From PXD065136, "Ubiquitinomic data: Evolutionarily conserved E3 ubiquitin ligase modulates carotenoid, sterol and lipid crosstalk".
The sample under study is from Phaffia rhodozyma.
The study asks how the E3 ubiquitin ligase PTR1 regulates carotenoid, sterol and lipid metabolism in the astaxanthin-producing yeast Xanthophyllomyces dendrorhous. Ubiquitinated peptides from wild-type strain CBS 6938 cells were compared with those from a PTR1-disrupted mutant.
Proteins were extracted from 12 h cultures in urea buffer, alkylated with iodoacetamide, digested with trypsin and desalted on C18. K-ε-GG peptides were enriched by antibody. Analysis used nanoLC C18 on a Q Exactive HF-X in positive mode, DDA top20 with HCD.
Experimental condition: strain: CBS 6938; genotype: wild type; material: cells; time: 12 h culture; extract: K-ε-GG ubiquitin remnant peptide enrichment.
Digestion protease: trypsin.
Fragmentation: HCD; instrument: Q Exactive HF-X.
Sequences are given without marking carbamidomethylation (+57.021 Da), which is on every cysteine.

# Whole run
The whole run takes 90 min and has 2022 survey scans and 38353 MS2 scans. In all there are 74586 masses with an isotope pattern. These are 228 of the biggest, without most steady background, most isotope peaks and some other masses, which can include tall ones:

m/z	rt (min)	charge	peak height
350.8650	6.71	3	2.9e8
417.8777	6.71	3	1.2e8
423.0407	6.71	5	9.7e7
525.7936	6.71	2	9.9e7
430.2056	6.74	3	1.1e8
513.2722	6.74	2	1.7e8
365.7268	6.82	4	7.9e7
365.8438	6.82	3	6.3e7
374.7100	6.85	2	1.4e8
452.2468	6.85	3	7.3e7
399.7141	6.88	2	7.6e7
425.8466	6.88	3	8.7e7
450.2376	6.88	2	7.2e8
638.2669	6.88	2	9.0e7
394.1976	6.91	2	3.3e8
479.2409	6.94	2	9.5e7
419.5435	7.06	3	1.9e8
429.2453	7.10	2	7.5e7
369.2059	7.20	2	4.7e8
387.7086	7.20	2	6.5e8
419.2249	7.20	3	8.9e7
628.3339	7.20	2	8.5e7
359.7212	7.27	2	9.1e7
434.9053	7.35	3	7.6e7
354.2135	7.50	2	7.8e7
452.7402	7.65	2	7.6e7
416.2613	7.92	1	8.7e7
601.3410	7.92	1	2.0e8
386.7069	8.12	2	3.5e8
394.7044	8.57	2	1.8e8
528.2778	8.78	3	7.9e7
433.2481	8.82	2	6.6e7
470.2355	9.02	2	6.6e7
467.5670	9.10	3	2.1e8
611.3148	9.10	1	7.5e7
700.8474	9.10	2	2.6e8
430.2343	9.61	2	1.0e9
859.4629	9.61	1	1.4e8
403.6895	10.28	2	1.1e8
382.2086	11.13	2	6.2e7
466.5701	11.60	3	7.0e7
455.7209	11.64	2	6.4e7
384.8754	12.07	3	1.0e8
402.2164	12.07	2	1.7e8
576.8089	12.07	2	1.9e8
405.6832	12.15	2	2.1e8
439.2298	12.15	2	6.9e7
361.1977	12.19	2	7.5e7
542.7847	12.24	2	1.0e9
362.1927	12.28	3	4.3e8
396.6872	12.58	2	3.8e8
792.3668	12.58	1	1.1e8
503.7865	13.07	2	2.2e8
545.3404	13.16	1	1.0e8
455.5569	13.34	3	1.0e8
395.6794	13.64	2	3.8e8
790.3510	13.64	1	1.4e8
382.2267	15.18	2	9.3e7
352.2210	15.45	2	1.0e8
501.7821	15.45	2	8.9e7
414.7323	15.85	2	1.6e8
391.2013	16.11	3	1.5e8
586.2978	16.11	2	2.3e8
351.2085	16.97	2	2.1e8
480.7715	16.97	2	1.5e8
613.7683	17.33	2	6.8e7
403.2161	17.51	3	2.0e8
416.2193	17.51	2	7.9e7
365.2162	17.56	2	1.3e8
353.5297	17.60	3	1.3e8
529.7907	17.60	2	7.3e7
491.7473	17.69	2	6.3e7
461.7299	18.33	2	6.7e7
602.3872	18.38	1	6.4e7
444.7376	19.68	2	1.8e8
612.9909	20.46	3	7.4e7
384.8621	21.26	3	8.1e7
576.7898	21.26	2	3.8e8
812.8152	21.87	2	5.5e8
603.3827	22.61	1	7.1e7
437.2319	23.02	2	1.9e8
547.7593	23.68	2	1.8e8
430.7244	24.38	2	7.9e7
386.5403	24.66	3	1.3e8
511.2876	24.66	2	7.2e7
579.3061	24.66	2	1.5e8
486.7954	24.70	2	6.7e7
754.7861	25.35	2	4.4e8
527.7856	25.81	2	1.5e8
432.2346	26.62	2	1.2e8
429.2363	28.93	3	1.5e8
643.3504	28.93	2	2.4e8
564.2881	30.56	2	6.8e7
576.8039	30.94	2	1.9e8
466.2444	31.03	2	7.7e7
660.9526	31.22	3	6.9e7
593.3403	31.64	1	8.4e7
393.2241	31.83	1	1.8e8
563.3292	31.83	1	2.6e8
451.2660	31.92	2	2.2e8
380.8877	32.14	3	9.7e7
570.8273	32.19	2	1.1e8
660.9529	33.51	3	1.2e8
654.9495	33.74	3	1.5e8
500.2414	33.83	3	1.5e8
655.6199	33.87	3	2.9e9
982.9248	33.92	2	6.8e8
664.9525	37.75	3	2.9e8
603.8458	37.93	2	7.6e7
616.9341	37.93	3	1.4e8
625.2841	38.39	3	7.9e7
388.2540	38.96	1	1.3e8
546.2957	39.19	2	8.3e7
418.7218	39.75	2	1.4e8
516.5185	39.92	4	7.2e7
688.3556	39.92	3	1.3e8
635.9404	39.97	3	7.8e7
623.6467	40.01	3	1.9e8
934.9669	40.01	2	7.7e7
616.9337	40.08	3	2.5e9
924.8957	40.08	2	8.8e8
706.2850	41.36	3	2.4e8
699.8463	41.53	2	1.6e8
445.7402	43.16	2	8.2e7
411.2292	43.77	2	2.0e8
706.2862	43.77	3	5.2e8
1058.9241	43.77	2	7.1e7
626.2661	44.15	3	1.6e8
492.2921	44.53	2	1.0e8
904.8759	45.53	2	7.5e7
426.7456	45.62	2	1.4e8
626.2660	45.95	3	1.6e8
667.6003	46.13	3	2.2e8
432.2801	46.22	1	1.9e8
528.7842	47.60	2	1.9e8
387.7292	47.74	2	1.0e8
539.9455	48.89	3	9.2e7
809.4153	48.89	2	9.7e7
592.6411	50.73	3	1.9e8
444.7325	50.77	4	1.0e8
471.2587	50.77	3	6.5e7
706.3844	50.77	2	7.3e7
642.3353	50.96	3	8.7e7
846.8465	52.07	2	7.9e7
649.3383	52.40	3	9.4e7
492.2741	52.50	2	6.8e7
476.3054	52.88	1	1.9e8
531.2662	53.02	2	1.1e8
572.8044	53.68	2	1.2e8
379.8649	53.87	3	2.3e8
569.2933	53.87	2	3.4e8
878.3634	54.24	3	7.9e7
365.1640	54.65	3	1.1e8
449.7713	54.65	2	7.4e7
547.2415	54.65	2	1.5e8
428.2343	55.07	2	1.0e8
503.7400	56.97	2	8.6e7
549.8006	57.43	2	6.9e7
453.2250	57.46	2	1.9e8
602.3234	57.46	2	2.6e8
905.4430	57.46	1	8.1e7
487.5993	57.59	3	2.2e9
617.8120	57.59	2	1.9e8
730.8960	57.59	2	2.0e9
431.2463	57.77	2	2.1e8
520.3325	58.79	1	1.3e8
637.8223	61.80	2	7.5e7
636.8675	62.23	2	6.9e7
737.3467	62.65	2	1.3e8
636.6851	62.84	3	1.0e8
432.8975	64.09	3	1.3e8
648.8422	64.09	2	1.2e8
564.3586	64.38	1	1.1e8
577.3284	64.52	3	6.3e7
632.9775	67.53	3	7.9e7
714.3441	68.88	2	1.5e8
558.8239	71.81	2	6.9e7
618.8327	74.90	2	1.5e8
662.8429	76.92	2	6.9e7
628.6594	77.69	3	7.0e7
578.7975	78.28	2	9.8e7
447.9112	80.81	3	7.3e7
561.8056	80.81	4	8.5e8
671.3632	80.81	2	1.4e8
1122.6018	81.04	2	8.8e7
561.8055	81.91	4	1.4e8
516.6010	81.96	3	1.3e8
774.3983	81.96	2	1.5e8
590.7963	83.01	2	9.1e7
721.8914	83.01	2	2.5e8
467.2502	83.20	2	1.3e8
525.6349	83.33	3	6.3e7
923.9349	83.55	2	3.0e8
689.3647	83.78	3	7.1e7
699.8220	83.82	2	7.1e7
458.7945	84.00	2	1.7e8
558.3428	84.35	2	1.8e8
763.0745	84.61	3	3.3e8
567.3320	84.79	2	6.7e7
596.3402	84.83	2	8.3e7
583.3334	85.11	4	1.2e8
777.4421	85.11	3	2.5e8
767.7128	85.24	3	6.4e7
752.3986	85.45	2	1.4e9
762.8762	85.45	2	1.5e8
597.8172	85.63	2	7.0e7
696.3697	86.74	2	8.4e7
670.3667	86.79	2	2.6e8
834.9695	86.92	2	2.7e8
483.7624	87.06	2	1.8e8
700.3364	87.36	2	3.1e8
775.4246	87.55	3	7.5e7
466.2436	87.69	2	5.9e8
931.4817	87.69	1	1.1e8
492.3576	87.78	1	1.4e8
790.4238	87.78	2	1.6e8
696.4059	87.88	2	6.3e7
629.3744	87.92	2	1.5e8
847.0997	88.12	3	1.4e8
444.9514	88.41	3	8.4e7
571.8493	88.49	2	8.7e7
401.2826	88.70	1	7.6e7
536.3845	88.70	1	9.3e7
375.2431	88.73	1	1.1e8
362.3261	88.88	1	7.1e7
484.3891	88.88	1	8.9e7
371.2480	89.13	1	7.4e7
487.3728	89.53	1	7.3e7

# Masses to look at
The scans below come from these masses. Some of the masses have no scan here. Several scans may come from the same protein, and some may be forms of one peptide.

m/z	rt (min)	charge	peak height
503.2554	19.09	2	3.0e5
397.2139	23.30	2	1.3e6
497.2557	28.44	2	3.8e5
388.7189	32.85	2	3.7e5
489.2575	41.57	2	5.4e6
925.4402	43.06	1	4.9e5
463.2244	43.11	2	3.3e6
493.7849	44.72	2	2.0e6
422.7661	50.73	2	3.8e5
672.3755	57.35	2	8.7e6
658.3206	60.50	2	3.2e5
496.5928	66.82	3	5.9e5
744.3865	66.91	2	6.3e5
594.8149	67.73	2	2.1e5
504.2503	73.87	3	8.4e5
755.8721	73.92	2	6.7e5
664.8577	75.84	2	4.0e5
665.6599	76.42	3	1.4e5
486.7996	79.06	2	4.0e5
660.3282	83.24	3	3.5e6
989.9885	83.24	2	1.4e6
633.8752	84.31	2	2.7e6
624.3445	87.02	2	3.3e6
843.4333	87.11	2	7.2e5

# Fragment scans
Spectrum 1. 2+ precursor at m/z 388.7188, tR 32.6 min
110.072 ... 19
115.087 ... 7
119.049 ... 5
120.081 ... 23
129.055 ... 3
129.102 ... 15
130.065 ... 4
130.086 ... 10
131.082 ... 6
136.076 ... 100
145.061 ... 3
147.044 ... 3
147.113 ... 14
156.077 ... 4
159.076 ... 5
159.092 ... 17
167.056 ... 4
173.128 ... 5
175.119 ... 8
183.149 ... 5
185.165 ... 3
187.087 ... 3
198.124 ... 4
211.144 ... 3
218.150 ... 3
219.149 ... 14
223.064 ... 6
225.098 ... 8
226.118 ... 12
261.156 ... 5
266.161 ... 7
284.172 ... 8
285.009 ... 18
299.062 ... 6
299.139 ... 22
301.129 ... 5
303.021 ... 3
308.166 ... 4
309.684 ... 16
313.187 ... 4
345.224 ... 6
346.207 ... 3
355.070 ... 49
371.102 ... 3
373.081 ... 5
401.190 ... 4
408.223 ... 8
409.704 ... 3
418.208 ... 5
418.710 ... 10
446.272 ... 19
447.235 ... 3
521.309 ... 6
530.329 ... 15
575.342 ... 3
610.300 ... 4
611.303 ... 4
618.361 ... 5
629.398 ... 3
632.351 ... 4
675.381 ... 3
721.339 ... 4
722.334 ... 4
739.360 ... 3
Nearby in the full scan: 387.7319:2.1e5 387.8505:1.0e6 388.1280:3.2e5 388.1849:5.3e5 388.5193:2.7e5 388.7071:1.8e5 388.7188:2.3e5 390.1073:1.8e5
Leading candidate: TGPLFNK
Estimated probability: 99%
From: tRNA ligase, phosphodiesterase, fungi (A0A0F7SFJ2, Phaffia rhodozyma)
Labelled peaks:
147.113  y1
261.156  y2
408.223  y3
521.309  y4
618.361  y5
309.684  y5^2
675.381  y6
159.076  b2
129.102  y1-H2O
130.086  y1-NH3
131.082  a2
120.081  immonium F

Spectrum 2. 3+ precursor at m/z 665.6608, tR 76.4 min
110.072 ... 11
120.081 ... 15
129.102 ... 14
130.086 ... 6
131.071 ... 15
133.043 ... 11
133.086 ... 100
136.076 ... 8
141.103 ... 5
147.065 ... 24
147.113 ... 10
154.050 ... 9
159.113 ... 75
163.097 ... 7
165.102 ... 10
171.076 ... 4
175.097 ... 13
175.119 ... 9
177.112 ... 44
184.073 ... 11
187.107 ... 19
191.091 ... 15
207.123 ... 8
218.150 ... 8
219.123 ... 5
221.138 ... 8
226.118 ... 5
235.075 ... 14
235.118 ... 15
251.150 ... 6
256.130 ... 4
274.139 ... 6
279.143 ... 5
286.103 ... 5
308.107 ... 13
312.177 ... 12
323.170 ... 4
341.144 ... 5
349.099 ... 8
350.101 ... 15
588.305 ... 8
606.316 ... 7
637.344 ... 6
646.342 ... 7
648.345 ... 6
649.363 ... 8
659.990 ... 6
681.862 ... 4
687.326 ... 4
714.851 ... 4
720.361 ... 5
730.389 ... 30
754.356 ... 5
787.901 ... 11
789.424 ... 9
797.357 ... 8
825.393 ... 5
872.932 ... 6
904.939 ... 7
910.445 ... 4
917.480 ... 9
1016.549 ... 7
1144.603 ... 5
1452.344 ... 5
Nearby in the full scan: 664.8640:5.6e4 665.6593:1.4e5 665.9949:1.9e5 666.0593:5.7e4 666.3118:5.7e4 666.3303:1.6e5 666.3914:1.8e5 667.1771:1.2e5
Leading candidate: SVSM(ox)DPAFQVQHSFSLAK
Estimated probability: 99%
From: Translocase of outer mitochondrial membrane complex, subunit TOM40 (A0A0F7SJ14, Phaffia rhodozyma)
Labelled peaks:
147.113  y1
218.150  y2
789.424  y7
917.480  y8
1016.549  y9
1144.603  y10
646.342  y11^2
681.862  y12^2
730.389  y13^2
787.901  y14^2
904.939  y16^2
187.107  b2
274.139  b3
129.102  y1-H2O
130.086  y1-NH3
872.932  y16-CH4SO^2
256.130  b3-H2O
159.113  a2
350.101  int(SM(ox)D)
110.072  immonium H
120.081  immonium F

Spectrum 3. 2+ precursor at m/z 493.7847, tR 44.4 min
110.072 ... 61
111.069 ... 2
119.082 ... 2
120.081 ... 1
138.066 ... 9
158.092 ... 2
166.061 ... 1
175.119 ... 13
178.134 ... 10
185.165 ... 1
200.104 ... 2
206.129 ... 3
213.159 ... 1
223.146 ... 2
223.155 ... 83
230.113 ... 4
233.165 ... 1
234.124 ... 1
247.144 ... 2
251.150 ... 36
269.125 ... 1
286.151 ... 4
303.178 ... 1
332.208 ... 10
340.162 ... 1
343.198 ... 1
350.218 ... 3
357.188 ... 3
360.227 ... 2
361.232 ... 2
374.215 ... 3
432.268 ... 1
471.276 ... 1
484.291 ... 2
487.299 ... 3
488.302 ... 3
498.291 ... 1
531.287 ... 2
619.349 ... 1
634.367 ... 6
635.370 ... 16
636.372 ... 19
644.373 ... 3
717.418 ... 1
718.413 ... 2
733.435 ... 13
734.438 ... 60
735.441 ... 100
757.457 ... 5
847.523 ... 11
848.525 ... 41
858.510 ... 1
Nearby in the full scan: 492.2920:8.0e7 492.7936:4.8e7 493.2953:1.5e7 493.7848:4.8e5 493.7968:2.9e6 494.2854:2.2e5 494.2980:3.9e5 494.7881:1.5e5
Leading candidate: TQLLINER
Estimated probability: 90%
From: Uncharacterized conserved protein (A0A0F7SQA6, Phaffia rhodozyma)
Labelled peaks:
175.119  y1
531.287  y4
644.373  y5
757.457  y6
230.113  b2
343.198  b3
158.092  y1-NH3
286.151  y2-H2O
Probably mixed in: HIVFLAQR (2+, m/z 492.29): b2 251.150, y2 303.178, b3 350.218, y3 374.215, y4 487.299, y5 634.367, y6 733.435

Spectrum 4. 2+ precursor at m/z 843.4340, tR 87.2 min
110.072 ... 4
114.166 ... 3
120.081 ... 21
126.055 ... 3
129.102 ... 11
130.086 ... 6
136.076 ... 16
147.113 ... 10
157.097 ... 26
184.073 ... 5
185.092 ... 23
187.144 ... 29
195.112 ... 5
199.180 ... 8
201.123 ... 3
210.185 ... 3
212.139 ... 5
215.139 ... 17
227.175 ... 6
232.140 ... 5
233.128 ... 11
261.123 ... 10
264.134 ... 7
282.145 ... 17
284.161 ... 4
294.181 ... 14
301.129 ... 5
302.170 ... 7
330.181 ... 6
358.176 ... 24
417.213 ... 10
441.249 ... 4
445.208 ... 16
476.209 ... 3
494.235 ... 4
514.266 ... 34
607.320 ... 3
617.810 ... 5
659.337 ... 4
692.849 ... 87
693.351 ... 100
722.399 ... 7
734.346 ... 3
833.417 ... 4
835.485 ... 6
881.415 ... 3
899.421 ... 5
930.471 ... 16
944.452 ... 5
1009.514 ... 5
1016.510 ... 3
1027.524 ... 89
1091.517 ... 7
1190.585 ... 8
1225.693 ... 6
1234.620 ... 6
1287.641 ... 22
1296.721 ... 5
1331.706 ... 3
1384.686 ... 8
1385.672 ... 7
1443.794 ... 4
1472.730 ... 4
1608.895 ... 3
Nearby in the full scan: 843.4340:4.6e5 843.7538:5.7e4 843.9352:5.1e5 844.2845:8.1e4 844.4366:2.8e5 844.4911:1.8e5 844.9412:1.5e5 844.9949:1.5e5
Leading candidate: TISPPYPPGSTFFFK
Estimated probability: 99%
From: tRNA ligase, phosphodiesterase, fungi (A0A0F7SFJ2, Phaffia rhodozyma)
Labelled peaks:
147.113  y1
294.181  y2
441.249  y3
833.417  y7
417.213  y7^2
930.471  y8
1027.524  y9
514.266  y9^2
1190.585  y10
1287.641  y11
1384.686  y12
692.849  y12^2
215.139  b2
302.170  b3
659.337  b6
129.102  y1-H2O
130.086  y1-NH3
1009.514  y9-H2O
284.161  b3-H2O
187.144  a2
157.097  int(SP-CO)
185.092  int(SP)
195.112  int(PP)
201.123  int(IS)
233.128  int(PY-CO)
261.123  int(PY)
264.134  int(SPP-H2O)
282.145  int(SPP)
358.176  int(PPY)
445.208  int(SPPY)
120.081  immonium F
136.076  immonium Y
693.351  y12^2 iso1

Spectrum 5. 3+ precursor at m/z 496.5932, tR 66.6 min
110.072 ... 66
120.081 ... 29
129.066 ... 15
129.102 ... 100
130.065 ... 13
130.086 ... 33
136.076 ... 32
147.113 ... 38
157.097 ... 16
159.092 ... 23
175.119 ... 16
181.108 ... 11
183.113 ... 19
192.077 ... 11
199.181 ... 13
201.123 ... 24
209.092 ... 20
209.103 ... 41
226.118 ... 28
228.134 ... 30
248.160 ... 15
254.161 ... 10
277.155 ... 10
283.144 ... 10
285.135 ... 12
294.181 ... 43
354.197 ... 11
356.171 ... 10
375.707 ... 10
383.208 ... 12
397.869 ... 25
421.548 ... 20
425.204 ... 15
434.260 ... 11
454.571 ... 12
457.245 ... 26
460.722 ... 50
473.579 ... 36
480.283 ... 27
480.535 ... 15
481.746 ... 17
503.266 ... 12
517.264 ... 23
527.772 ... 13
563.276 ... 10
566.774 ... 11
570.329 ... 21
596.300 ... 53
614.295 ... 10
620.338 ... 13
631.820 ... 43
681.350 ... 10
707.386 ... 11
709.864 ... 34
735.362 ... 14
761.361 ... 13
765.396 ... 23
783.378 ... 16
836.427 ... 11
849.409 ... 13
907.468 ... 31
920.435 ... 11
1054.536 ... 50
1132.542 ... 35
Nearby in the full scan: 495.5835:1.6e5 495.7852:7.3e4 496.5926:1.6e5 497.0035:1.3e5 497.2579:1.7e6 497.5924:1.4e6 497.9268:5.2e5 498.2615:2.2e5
Leading candidate: INKPWNDWSVTK
Estimated probability: 99%
From: Translocase of outer mitochondrial membrane complex, subunit TOM40 (A0A0F7SJ14, Phaffia rhodozyma)
Labelled peaks:
147.113  y1
248.160  y2
434.260  y4
620.338  y5
735.362  y6
849.409  y7
425.204  y7^2
1132.542  y9
566.774  y9^2
228.134  b2
129.102  y1-H2O
130.086  y1-NH3
159.092  immonium W

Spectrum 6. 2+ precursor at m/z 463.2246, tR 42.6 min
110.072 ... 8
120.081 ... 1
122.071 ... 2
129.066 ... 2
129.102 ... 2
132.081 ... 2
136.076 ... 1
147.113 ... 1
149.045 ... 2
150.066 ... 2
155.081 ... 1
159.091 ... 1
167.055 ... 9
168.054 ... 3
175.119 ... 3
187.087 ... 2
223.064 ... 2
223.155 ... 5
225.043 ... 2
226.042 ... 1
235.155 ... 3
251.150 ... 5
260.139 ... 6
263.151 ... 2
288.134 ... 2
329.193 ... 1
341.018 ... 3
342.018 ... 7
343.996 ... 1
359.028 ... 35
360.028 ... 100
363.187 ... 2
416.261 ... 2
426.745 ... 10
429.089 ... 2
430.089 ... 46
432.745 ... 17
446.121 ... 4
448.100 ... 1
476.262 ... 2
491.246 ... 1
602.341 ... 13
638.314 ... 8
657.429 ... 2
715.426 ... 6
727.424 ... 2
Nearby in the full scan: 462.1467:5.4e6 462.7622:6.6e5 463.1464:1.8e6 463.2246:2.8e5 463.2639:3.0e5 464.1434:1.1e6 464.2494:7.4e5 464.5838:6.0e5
Leading candidate: TWFQSEK
Estimated probability: 90%
From: RNA helicase (A0A0F7SUQ9, Phaffia rhodozyma)
Labelled peaks:
147.113  y1
363.187  y3
491.246  y4
638.314  y5
288.134  b2
129.102  y1-H2O
260.139  a2
120.081  immonium F
159.091  immonium W

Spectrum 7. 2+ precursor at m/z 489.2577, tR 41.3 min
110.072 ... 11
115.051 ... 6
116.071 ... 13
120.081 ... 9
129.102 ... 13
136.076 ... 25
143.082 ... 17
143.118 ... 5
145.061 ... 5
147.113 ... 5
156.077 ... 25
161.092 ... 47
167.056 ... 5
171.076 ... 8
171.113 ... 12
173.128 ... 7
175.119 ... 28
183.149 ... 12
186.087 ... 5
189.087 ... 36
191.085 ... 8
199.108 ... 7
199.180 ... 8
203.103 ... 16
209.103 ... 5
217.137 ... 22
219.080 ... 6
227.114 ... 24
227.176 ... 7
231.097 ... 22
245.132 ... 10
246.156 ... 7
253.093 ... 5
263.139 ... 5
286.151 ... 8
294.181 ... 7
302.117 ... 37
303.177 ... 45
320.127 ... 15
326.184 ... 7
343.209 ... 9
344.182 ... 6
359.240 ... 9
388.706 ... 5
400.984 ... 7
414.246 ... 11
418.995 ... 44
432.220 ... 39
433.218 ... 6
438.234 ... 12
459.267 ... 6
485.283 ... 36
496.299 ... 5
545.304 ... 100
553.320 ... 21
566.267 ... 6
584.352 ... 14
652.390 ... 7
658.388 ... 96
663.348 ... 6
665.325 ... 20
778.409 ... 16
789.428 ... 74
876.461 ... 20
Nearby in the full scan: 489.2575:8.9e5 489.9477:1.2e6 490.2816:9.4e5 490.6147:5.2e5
Leading candidate: TSMLLEQR
Estimated probability: 99%
From: Translocase of outer mitochondrial membrane complex, subunit TOM40 (A0A0F7SJ14, Phaffia rhodozyma)
Labelled peaks:
175.119  y1
303.177  y2
432.220  y3
545.304  y4
658.388  y5
789.428  y6
876.461  y7
189.087  b2
320.127  b3
286.151  y2-NH3
171.076  b2-H2O
302.117  b3-H2O
161.092  a2
191.085  int(SM-CO)
199.180  int(LL-CO)
217.137  int(ML-CO)
219.080  int(SM)
227.176  int(LL)
245.132  int(ML)

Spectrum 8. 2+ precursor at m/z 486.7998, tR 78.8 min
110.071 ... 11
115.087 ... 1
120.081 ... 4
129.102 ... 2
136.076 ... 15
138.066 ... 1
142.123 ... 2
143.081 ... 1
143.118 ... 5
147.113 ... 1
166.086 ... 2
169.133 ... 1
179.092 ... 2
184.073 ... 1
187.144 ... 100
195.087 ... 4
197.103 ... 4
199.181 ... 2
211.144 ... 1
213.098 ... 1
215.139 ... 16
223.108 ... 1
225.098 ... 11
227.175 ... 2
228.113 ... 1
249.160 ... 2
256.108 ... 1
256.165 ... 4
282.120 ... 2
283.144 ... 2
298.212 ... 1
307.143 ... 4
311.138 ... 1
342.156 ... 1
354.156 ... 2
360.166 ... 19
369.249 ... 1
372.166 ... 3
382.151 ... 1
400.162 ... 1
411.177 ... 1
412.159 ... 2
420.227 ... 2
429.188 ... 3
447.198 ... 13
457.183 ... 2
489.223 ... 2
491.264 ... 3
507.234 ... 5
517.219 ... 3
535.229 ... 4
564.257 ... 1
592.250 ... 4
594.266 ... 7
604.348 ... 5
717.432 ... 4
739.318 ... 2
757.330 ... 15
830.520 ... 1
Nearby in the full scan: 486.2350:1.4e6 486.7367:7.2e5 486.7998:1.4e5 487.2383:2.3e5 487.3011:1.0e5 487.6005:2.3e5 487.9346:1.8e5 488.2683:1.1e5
Leading candidate: AAILLALCK
Estimated probability: 90%
From: RNA helicase (A0A0F7SUQ9, Phaffia rhodozyma)
Labelled peaks:
147.113  y1
307.143  y2
420.227  y3
491.264  y4
604.348  y5
717.432  y6
830.520  y7
143.081  b2
256.165  b3
369.249  b4
129.102  y1-H2O
115.087  a2

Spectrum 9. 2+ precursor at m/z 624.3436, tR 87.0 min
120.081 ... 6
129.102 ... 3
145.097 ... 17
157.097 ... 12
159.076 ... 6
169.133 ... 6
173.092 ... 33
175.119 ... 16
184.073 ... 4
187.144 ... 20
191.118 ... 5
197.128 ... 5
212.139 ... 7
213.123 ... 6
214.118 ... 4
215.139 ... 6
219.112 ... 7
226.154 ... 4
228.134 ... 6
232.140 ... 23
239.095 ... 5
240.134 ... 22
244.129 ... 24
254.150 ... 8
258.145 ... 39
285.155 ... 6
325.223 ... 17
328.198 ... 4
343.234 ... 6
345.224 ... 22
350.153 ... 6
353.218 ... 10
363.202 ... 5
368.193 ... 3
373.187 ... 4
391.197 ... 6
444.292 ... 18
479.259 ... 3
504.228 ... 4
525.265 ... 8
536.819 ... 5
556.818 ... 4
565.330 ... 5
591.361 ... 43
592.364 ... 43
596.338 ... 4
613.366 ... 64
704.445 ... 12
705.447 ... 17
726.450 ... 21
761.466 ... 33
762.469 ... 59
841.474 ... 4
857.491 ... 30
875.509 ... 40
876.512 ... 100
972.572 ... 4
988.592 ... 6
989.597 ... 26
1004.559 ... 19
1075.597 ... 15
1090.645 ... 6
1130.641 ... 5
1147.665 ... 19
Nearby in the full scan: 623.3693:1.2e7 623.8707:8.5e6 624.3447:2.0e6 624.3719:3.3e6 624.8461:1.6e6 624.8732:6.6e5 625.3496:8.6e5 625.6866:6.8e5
Leading candidate: TAAFMIPVLER
Estimated probability: 99%
From: RNA helicase (A0A0F7SUQ9, Phaffia rhodozyma)
Labelled peaks:
175.119  y1
613.366  y5
726.450  y6
857.491  y7
1004.559  y8
1075.597  y9
173.092  b2
244.129  b3
391.197  b4
596.338  y5-NH3
373.187  b4-H2O
504.228  b5-H2O
145.097  a2
363.202  a4
350.153  int(AFM)
120.081  immonium F
Probably mixed in: VGTLNGLFVLGR (2+, m/z 623.37): b2 157.097, y2 232.140, b3 258.145, y3 345.224, y4 444.292, y5 591.361, y6 704.445, y7 761.466, y8 875.509, y9 988.592

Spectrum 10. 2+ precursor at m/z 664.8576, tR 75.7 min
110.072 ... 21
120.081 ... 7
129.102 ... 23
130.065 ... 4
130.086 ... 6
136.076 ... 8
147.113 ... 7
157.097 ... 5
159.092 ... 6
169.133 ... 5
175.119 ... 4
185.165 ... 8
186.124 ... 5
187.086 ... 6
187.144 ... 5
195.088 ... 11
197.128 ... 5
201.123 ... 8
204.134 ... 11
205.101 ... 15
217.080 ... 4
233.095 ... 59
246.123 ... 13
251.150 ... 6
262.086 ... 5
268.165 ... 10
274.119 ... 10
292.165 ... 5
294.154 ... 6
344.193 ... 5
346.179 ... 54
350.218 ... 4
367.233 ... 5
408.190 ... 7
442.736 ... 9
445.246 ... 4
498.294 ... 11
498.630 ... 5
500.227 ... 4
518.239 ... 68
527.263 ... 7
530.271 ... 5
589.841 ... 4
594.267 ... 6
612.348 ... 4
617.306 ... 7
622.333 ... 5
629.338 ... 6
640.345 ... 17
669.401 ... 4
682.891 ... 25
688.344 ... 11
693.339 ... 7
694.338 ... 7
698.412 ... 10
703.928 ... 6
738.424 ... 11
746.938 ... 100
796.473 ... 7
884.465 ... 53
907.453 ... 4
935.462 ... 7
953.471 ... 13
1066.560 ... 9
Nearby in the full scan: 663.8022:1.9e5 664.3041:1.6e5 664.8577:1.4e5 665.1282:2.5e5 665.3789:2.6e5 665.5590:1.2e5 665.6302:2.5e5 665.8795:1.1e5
Leading candidate: TMLVPVAVPGCGK
Estimated probability: 99%
From: tRNA ligase, phosphodiesterase, fungi (A0A0F7SFJ2, Phaffia rhodozyma)
Labelled peaks:
147.113  y1
204.134  y2
518.239  y5
617.306  y6
688.344  y7
884.465  y9
442.736  y9^2
233.095  b2
346.179  b3
445.246  b4
129.102  y1-H2O
130.086  y1-NH3
186.124  y2-H2O
205.101  a2
268.165  int(PVA)
367.233  int(VPVA)

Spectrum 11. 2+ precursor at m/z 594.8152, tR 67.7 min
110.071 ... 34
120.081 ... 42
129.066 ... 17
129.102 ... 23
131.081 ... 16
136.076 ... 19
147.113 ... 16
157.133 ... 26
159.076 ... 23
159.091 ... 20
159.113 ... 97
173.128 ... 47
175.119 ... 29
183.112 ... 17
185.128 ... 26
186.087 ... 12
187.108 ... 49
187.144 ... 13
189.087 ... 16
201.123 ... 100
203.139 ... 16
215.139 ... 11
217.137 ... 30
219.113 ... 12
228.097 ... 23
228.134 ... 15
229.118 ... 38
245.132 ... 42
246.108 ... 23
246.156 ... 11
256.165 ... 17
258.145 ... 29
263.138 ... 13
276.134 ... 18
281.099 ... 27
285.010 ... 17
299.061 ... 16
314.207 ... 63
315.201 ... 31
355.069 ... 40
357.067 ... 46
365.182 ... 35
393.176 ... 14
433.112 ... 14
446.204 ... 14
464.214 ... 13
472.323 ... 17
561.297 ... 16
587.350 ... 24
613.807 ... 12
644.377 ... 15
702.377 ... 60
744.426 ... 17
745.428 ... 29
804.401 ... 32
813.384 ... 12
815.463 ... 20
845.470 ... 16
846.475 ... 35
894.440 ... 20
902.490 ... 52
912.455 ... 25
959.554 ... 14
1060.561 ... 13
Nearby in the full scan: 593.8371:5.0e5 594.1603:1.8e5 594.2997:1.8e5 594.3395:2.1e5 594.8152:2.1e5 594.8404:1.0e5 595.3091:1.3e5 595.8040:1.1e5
Leading candidate: GAGTSIDDIIAR
Estimated probability: 99%
From: RNA helicase (A0A0F7SUQ9, Phaffia rhodozyma)
Labelled peaks:
175.119  y1
246.156  y2
472.323  y4
587.350  y5
702.377  y6
815.463  y7
902.490  y8
1060.561  y10
129.066  b2
186.087  b3

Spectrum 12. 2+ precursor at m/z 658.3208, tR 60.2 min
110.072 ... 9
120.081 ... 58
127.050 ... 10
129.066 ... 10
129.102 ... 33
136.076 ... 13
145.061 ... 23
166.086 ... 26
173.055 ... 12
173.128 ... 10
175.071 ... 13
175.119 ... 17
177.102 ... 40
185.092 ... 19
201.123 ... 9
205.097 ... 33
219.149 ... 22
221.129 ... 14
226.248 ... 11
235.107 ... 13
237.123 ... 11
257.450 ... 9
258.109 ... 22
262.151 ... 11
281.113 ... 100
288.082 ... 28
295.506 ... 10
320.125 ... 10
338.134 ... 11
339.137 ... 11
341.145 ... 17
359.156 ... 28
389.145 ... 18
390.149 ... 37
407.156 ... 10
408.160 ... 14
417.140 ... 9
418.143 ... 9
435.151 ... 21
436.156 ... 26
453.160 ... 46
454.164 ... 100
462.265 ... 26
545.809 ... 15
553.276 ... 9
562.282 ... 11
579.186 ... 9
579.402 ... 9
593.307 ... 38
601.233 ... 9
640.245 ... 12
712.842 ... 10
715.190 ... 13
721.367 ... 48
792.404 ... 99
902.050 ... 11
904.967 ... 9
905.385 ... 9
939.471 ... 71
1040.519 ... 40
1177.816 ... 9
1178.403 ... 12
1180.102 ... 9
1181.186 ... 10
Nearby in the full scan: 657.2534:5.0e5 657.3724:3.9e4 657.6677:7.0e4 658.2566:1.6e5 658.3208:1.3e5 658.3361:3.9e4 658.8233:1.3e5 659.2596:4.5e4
Leading candidate: SSTTFAQMSLSR
Estimated probability: 99%
From: RNA helicase (A0A0F7SUQ9, Phaffia rhodozyma)
Labelled peaks:
175.119  y1
262.151  y2
462.265  y4
593.307  y5
721.367  y6
792.404  y7
939.471  y8
1040.519  y9
175.071  b2
562.282  y10-H2O^2
258.109  b3-H2O
359.156  b4-H2O
120.081  immonium F

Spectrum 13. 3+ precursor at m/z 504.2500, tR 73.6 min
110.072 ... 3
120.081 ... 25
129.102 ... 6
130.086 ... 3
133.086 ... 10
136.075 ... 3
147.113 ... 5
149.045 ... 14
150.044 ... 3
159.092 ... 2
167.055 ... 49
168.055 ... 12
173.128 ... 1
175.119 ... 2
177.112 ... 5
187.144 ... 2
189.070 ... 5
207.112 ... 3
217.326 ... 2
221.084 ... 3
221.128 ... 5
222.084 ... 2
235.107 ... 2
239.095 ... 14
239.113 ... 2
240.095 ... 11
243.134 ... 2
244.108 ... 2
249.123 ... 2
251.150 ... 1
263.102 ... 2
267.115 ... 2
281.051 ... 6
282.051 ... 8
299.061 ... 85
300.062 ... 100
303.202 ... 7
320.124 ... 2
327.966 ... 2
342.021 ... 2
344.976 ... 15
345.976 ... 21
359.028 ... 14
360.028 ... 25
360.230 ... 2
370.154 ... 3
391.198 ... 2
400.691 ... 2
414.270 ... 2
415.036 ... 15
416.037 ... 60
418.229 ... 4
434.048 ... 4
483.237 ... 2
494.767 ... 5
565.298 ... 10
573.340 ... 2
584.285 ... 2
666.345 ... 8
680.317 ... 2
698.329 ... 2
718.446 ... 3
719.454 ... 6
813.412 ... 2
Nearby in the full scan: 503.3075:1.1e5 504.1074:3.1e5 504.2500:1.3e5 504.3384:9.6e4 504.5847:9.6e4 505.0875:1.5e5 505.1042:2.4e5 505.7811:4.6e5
Leading candidate: MTHLTNFTFDGVK
Estimated probability: 90%
From: Translocase of outer mitochondrial membrane complex, subunit TOM40 (A0A0F7SJ14, Phaffia rhodozyma)
Labelled peaks:
147.113  y1
303.202  y3
418.229  y4
565.298  y5
666.345  y6
813.412  y7
370.154  b3
483.237  b4
584.285  b5
698.329  b6
129.102  y1-H2O
130.086  y1-NH3
680.317  b6-H2O
110.072  immonium H
120.081  immonium F

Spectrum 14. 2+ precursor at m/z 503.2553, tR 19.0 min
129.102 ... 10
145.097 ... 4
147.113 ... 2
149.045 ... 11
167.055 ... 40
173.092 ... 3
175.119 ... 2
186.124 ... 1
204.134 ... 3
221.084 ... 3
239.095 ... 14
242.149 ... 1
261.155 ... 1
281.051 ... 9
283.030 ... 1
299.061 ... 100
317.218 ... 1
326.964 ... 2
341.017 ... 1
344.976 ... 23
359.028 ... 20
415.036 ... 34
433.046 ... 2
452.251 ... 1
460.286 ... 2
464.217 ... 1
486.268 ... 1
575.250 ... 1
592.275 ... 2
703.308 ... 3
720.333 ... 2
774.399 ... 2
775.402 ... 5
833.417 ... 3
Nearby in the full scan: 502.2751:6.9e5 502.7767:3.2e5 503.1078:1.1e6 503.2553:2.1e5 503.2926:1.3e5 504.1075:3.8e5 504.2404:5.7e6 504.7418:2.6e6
Leading candidate: TAIQQGMEK
Estimated probability: 90%
From: tRNA ligase, phosphodiesterase, fungi (A0A0F7SFJ2, Phaffia rhodozyma)
Labelled peaks:
147.113  y1
464.217  y4
592.275  y5
720.333  y6
833.417  y7
173.092  b2
129.102  y1-H2O
575.250  y5-NH3
703.308  y6-NH3
145.097  a2

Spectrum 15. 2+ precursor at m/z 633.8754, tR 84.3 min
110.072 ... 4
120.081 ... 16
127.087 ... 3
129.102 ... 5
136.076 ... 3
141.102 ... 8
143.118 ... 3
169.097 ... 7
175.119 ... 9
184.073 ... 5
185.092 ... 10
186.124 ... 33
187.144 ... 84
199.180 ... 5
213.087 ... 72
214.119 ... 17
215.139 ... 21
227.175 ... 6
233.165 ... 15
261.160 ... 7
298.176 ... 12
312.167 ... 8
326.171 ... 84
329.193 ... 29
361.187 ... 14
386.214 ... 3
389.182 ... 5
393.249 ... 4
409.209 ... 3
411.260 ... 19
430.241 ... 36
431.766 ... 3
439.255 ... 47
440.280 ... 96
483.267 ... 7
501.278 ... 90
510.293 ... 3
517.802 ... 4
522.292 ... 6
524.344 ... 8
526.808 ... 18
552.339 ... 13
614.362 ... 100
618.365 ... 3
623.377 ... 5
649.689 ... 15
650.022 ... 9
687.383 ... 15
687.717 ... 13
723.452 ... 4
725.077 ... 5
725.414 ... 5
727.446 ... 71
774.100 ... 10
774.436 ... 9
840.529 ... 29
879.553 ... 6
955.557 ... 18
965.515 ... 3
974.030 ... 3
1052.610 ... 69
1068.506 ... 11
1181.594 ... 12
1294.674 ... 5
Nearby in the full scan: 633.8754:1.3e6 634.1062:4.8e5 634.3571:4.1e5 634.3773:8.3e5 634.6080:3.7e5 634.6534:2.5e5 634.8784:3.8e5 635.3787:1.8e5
Leading candidate: TLPDILIATPGR
Estimated probability: 99%
From: RNA helicase (A0A0F7SUQ9, Phaffia rhodozyma)
Labelled peaks:
175.119  y1
329.193  y3
430.241  y4
501.278  y5
614.362  y6
727.446  y7
840.529  y8
955.557  y9
1052.610  y10
526.808  y10^2
215.139  b2
312.167  y3-NH3
483.267  y5-H2O
517.802  y10-H2O^2
409.209  b4-H2O
522.292  b5-H2O
187.144  a2
185.092  int(PD-CO)
199.180  int(IL-CO)
213.087  int(PD)
227.175  int(IL)
326.171  int(LPD)
439.255  int(LPDI)
552.339  int(PDILI)
623.377  int(PDILIA)

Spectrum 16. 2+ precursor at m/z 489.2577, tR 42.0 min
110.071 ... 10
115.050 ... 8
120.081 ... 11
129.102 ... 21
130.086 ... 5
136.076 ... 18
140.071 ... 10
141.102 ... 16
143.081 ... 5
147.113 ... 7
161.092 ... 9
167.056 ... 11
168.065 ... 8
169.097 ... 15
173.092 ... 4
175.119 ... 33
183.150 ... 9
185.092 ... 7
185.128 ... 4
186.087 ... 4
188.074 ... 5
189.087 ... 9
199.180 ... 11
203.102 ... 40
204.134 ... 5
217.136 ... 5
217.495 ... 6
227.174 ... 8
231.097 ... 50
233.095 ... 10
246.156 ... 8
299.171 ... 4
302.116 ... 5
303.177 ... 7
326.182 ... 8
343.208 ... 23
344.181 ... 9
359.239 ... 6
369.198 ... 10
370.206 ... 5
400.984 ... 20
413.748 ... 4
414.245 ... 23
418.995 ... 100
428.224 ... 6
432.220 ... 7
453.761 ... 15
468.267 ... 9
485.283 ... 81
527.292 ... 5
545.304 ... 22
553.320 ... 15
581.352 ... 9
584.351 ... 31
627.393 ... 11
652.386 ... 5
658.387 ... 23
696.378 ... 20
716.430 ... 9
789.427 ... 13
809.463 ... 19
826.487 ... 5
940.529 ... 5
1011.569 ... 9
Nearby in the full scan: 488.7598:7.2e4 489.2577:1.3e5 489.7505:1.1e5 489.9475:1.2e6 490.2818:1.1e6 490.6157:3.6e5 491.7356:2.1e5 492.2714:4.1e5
The same precursor as scan 7. Recurring here: scan 7's b2, y1, y2, y3, y4, y5 and y6.
Leading candidate: TSMLLEQR
Estimated probability: 90%
From: Translocase of outer mitochondrial membrane complex, subunit TOM40 (A0A0F7SJ14, Phaffia rhodozyma)
Labelled peaks:
175.119  y1
303.177  y2
432.220  y3
545.304  y4
658.387  y5
789.427  y6
189.087  b2
527.292  y4-H2O
302.116  b3-H2O
161.092  a2

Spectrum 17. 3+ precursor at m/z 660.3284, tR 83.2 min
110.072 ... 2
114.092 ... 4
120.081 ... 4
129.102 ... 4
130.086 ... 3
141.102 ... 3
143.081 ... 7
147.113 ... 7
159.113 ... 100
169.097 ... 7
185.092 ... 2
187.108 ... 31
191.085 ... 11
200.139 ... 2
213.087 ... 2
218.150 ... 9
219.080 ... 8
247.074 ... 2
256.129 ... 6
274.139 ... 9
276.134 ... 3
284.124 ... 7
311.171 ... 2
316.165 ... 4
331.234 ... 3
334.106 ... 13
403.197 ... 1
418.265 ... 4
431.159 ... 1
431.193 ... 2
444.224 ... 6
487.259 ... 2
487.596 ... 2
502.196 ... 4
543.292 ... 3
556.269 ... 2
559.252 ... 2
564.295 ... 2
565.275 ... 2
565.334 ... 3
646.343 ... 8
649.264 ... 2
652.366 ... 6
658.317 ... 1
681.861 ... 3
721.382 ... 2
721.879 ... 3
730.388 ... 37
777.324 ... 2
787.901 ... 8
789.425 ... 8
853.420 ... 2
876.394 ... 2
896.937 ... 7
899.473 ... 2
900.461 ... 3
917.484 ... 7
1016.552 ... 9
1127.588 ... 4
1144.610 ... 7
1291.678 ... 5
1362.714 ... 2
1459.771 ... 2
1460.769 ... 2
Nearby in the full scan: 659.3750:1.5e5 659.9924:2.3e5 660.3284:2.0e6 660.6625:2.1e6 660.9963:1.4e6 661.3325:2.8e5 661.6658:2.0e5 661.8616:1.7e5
Relative to scan 2, the neutral mass is about 16.00 Da lighter. The peaks in common include scan 2's y7, y8, y9, y10, y11^2, y12^2, y13^2 and y14^2. Shifted by that mass, divided by the ion's charge: scan 2's y16^2 to 896.937.
Leading candidate: SVSMDPAFQVQHSFSLAK
Estimated probability: 99%
From: Translocase of outer mitochondrial membrane complex, subunit TOM40 (A0A0F7SJ14, Phaffia rhodozyma)
Labelled peaks:
147.113  y1
218.150  y2
331.234  y3
418.265  y4
565.334  y5
652.366  y6
789.425  y7
917.484  y8
1016.552  y9
1144.610  y10
1291.678  y11
646.343  y11^2
1362.714  y12
681.861  y12^2
1459.771  y13
730.388  y13^2
787.901  y14^2
853.420  y15^2
896.937  y16^2
187.108  b2
274.139  b3
129.102  y1-H2O
130.086  y1-NH3
200.139  y2-H2O
899.473  y8-H2O
900.461  y8-NH3
1127.588  y10-NH3
564.295  y10-NH3^2
721.382  y13-H2O^2
721.879  y13-NH3^2
169.097  b2-H2O
256.129  b3-H2O
502.196  b5-H2O
159.113  a2
185.092  int(DP-CO)
191.085  int(SM-CO)
213.087  int(DP)
219.080  int(SM)
247.074  int(MD)
276.134  int(FQ)
284.124  int(DPA)
316.165  int(PAF)
334.106  int(SMD)
431.159  int(SMDP)
431.193  int(DPAF)
444.224  int(PAFQ)
543.292  int(PAFQV)
110.072  immonium H
120.081  immonium F
1460.769  y13 iso1

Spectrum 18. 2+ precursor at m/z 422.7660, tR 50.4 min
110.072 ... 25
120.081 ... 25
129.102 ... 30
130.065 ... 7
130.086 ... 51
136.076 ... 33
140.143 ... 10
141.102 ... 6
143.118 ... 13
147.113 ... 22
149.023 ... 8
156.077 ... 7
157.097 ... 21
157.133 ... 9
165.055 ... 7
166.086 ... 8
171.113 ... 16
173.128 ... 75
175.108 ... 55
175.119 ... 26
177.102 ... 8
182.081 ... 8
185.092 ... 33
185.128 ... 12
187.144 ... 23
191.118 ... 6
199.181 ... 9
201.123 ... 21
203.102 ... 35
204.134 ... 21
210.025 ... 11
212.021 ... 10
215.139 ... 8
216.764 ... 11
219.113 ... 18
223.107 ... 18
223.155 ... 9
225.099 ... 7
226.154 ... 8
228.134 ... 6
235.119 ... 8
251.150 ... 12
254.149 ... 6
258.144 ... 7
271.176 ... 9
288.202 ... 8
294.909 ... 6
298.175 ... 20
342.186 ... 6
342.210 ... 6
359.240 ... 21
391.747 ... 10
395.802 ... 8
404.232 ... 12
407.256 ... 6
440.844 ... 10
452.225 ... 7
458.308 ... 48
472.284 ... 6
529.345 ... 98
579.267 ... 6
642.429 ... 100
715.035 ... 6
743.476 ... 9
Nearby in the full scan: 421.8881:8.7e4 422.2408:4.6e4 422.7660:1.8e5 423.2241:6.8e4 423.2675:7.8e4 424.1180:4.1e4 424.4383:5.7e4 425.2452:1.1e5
Leading candidate: TTLAVALR
Estimated probability: 99%
From: tRNA ligase, phosphodiesterase, fungi (A0A0F7SFJ2, Phaffia rhodozyma)
Labelled peaks:
175.119  y1
288.202  y2
359.240  y3
458.308  y4
529.345  y5
642.429  y6
743.476  y7
203.102  b2
271.176  y2-NH3
342.210  y3-NH3
185.092  b2-H2O
298.175  b3-H2O
175.108  a2

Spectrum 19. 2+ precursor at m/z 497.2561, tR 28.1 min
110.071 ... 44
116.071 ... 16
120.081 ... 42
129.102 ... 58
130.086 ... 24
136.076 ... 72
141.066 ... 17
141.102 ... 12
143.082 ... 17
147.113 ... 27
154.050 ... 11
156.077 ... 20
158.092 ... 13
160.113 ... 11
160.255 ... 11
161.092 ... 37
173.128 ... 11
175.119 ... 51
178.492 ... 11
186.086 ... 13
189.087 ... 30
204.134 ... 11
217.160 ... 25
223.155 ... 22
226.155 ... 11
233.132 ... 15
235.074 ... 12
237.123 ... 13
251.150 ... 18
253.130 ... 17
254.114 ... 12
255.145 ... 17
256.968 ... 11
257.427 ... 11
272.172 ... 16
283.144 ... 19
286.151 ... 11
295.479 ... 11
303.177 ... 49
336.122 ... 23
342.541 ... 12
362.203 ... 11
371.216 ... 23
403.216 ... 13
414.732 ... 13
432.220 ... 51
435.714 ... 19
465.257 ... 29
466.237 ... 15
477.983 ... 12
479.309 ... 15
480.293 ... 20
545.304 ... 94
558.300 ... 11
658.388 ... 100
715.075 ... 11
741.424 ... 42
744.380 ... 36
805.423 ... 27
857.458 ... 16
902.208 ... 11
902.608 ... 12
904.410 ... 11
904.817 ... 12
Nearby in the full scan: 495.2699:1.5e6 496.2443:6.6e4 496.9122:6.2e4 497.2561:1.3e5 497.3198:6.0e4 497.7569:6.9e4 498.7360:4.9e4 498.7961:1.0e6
Compared with scan 7, the neutral mass is about 16.00 Da heavier. The peaks in common include that scan's b2, y1, y2, y3, y4 and y5. Moved by the same mass: that scan's b3 to 336.122, y6 to 805.423.
Leading candidate: TSM(ox)LLEQR
Estimated probability: 99%
From: Translocase of outer mitochondrial membrane complex, subunit TOM40 (A0A0F7SJ14, Phaffia rhodozyma)
Labelled peaks:
175.119  y1
303.177  y2
432.220  y3
545.304  y4
658.388  y5
805.423  y6
403.216  y6^2
189.087  b2
336.122  b3
158.092  y1-NH3
286.151  y2-NH3
741.424  y6-CH4SO
371.216  y6-CH4SO^2
161.092  a2
465.257  prec-CH4SO^2

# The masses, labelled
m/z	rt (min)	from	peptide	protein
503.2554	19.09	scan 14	TAIQQGMEK	tRNA ligase, phosphodiesterase, fungi (A0A0F7SFJ2)
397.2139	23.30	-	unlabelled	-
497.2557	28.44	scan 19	TSM(ox)LLEQR	Translocase of outer mitochondrial membrane complex, subunit TOM40 (A0A0F7SJ14)
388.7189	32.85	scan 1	TGPLFNK	tRNA ligase, phosphodiesterase, fungi (A0A0F7SFJ2)
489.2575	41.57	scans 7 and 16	TSMLLEQR	Translocase of outer mitochondrial membrane complex, subunit TOM40 (A0A0F7SJ14)
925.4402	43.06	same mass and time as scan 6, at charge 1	TWFQSEK	RNA helicase (A0A0F7SUQ9)
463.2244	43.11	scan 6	TWFQSEK	RNA helicase (A0A0F7SUQ9)
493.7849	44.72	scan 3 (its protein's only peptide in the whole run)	TQLLINER	Uncharacterized conserved protein (A0A0F7SQA6) (rests on one peptide)
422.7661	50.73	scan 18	TTLAVALR	tRNA ligase, phosphodiesterase, fungi (A0A0F7SFJ2)
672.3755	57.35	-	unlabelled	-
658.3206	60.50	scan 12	SSTTFAQMSLSR	RNA helicase (A0A0F7SUQ9)
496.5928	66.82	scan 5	INKPWNDWSVTK	Translocase of outer mitochondrial membrane complex, subunit TOM40 (A0A0F7SJ14)
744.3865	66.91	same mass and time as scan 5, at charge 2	INKPWNDWSVTK	Translocase of outer mitochondrial membrane complex, subunit TOM40 (A0A0F7SJ14)
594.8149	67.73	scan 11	GAGTSIDDIIAR	RNA helicase (A0A0F7SUQ9)
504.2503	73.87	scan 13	MTHLTNFTFDGVK	Translocase of outer mitochondrial membrane complex, subunit TOM40 (A0A0F7SJ14)
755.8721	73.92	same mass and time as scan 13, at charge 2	MTHLTNFTFDGVK	Translocase of outer mitochondrial membrane complex, subunit TOM40 (A0A0F7SJ14)
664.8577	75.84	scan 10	TMLVPVAVPGCGK	tRNA ligase, phosphodiesterase, fungi (A0A0F7SFJ2)
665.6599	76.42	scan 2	SVSM(ox)DPAFQVQHSFSLAK	Translocase of outer mitochondrial membrane complex, subunit TOM40 (A0A0F7SJ14)
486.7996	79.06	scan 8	AAILLALCK	RNA helicase (A0A0F7SUQ9)
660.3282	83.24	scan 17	SVSMDPAFQVQHSFSLAK	Translocase of outer mitochondrial membrane complex, subunit TOM40 (A0A0F7SJ14)
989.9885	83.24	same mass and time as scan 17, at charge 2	SVSMDPAFQVQHSFSLAK	Translocase of outer mitochondrial membrane complex, subunit TOM40 (A0A0F7SJ14)
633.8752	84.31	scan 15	TLPDILIATPGR	RNA helicase (A0A0F7SUQ9)
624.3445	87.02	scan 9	TAAFMIPVLER	RNA helicase (A0A0F7SUQ9)
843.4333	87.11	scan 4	TISPPYPPGSTFFFK	tRNA ligase, phosphodiesterase, fungi (A0A0F7SFJ2)

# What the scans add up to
- Scans 1, 4, 10, 14 and 18: 5 peptides of tRNA ligase, phosphodiesterase, fungi (A0A0F7SFJ2, Phaffia rhodozyma). These scans cover residues 324-332, 357-371, 534-554 and 572-578 of its 952 residues.
- Scans 2, 5, 7, 13, 16, 17 and 19: 4 peptides of Translocase of outer mitochondrial membrane complex, subunit TOM40 (A0A0F7SJ14, Phaffia rhodozyma). These scans cover residues 70-82, 88-105, 139-150 and 322-329 of its 376 residues.
- Scans 6, 8, 9, 11, 12 and 15: 6 peptides of RNA helicase (A0A0F7SUQ9, Phaffia rhodozyma). These scans cover residues 119-130, 286-297, 339-349, 412-423, 536-544 and 736-742 of its 911 residues.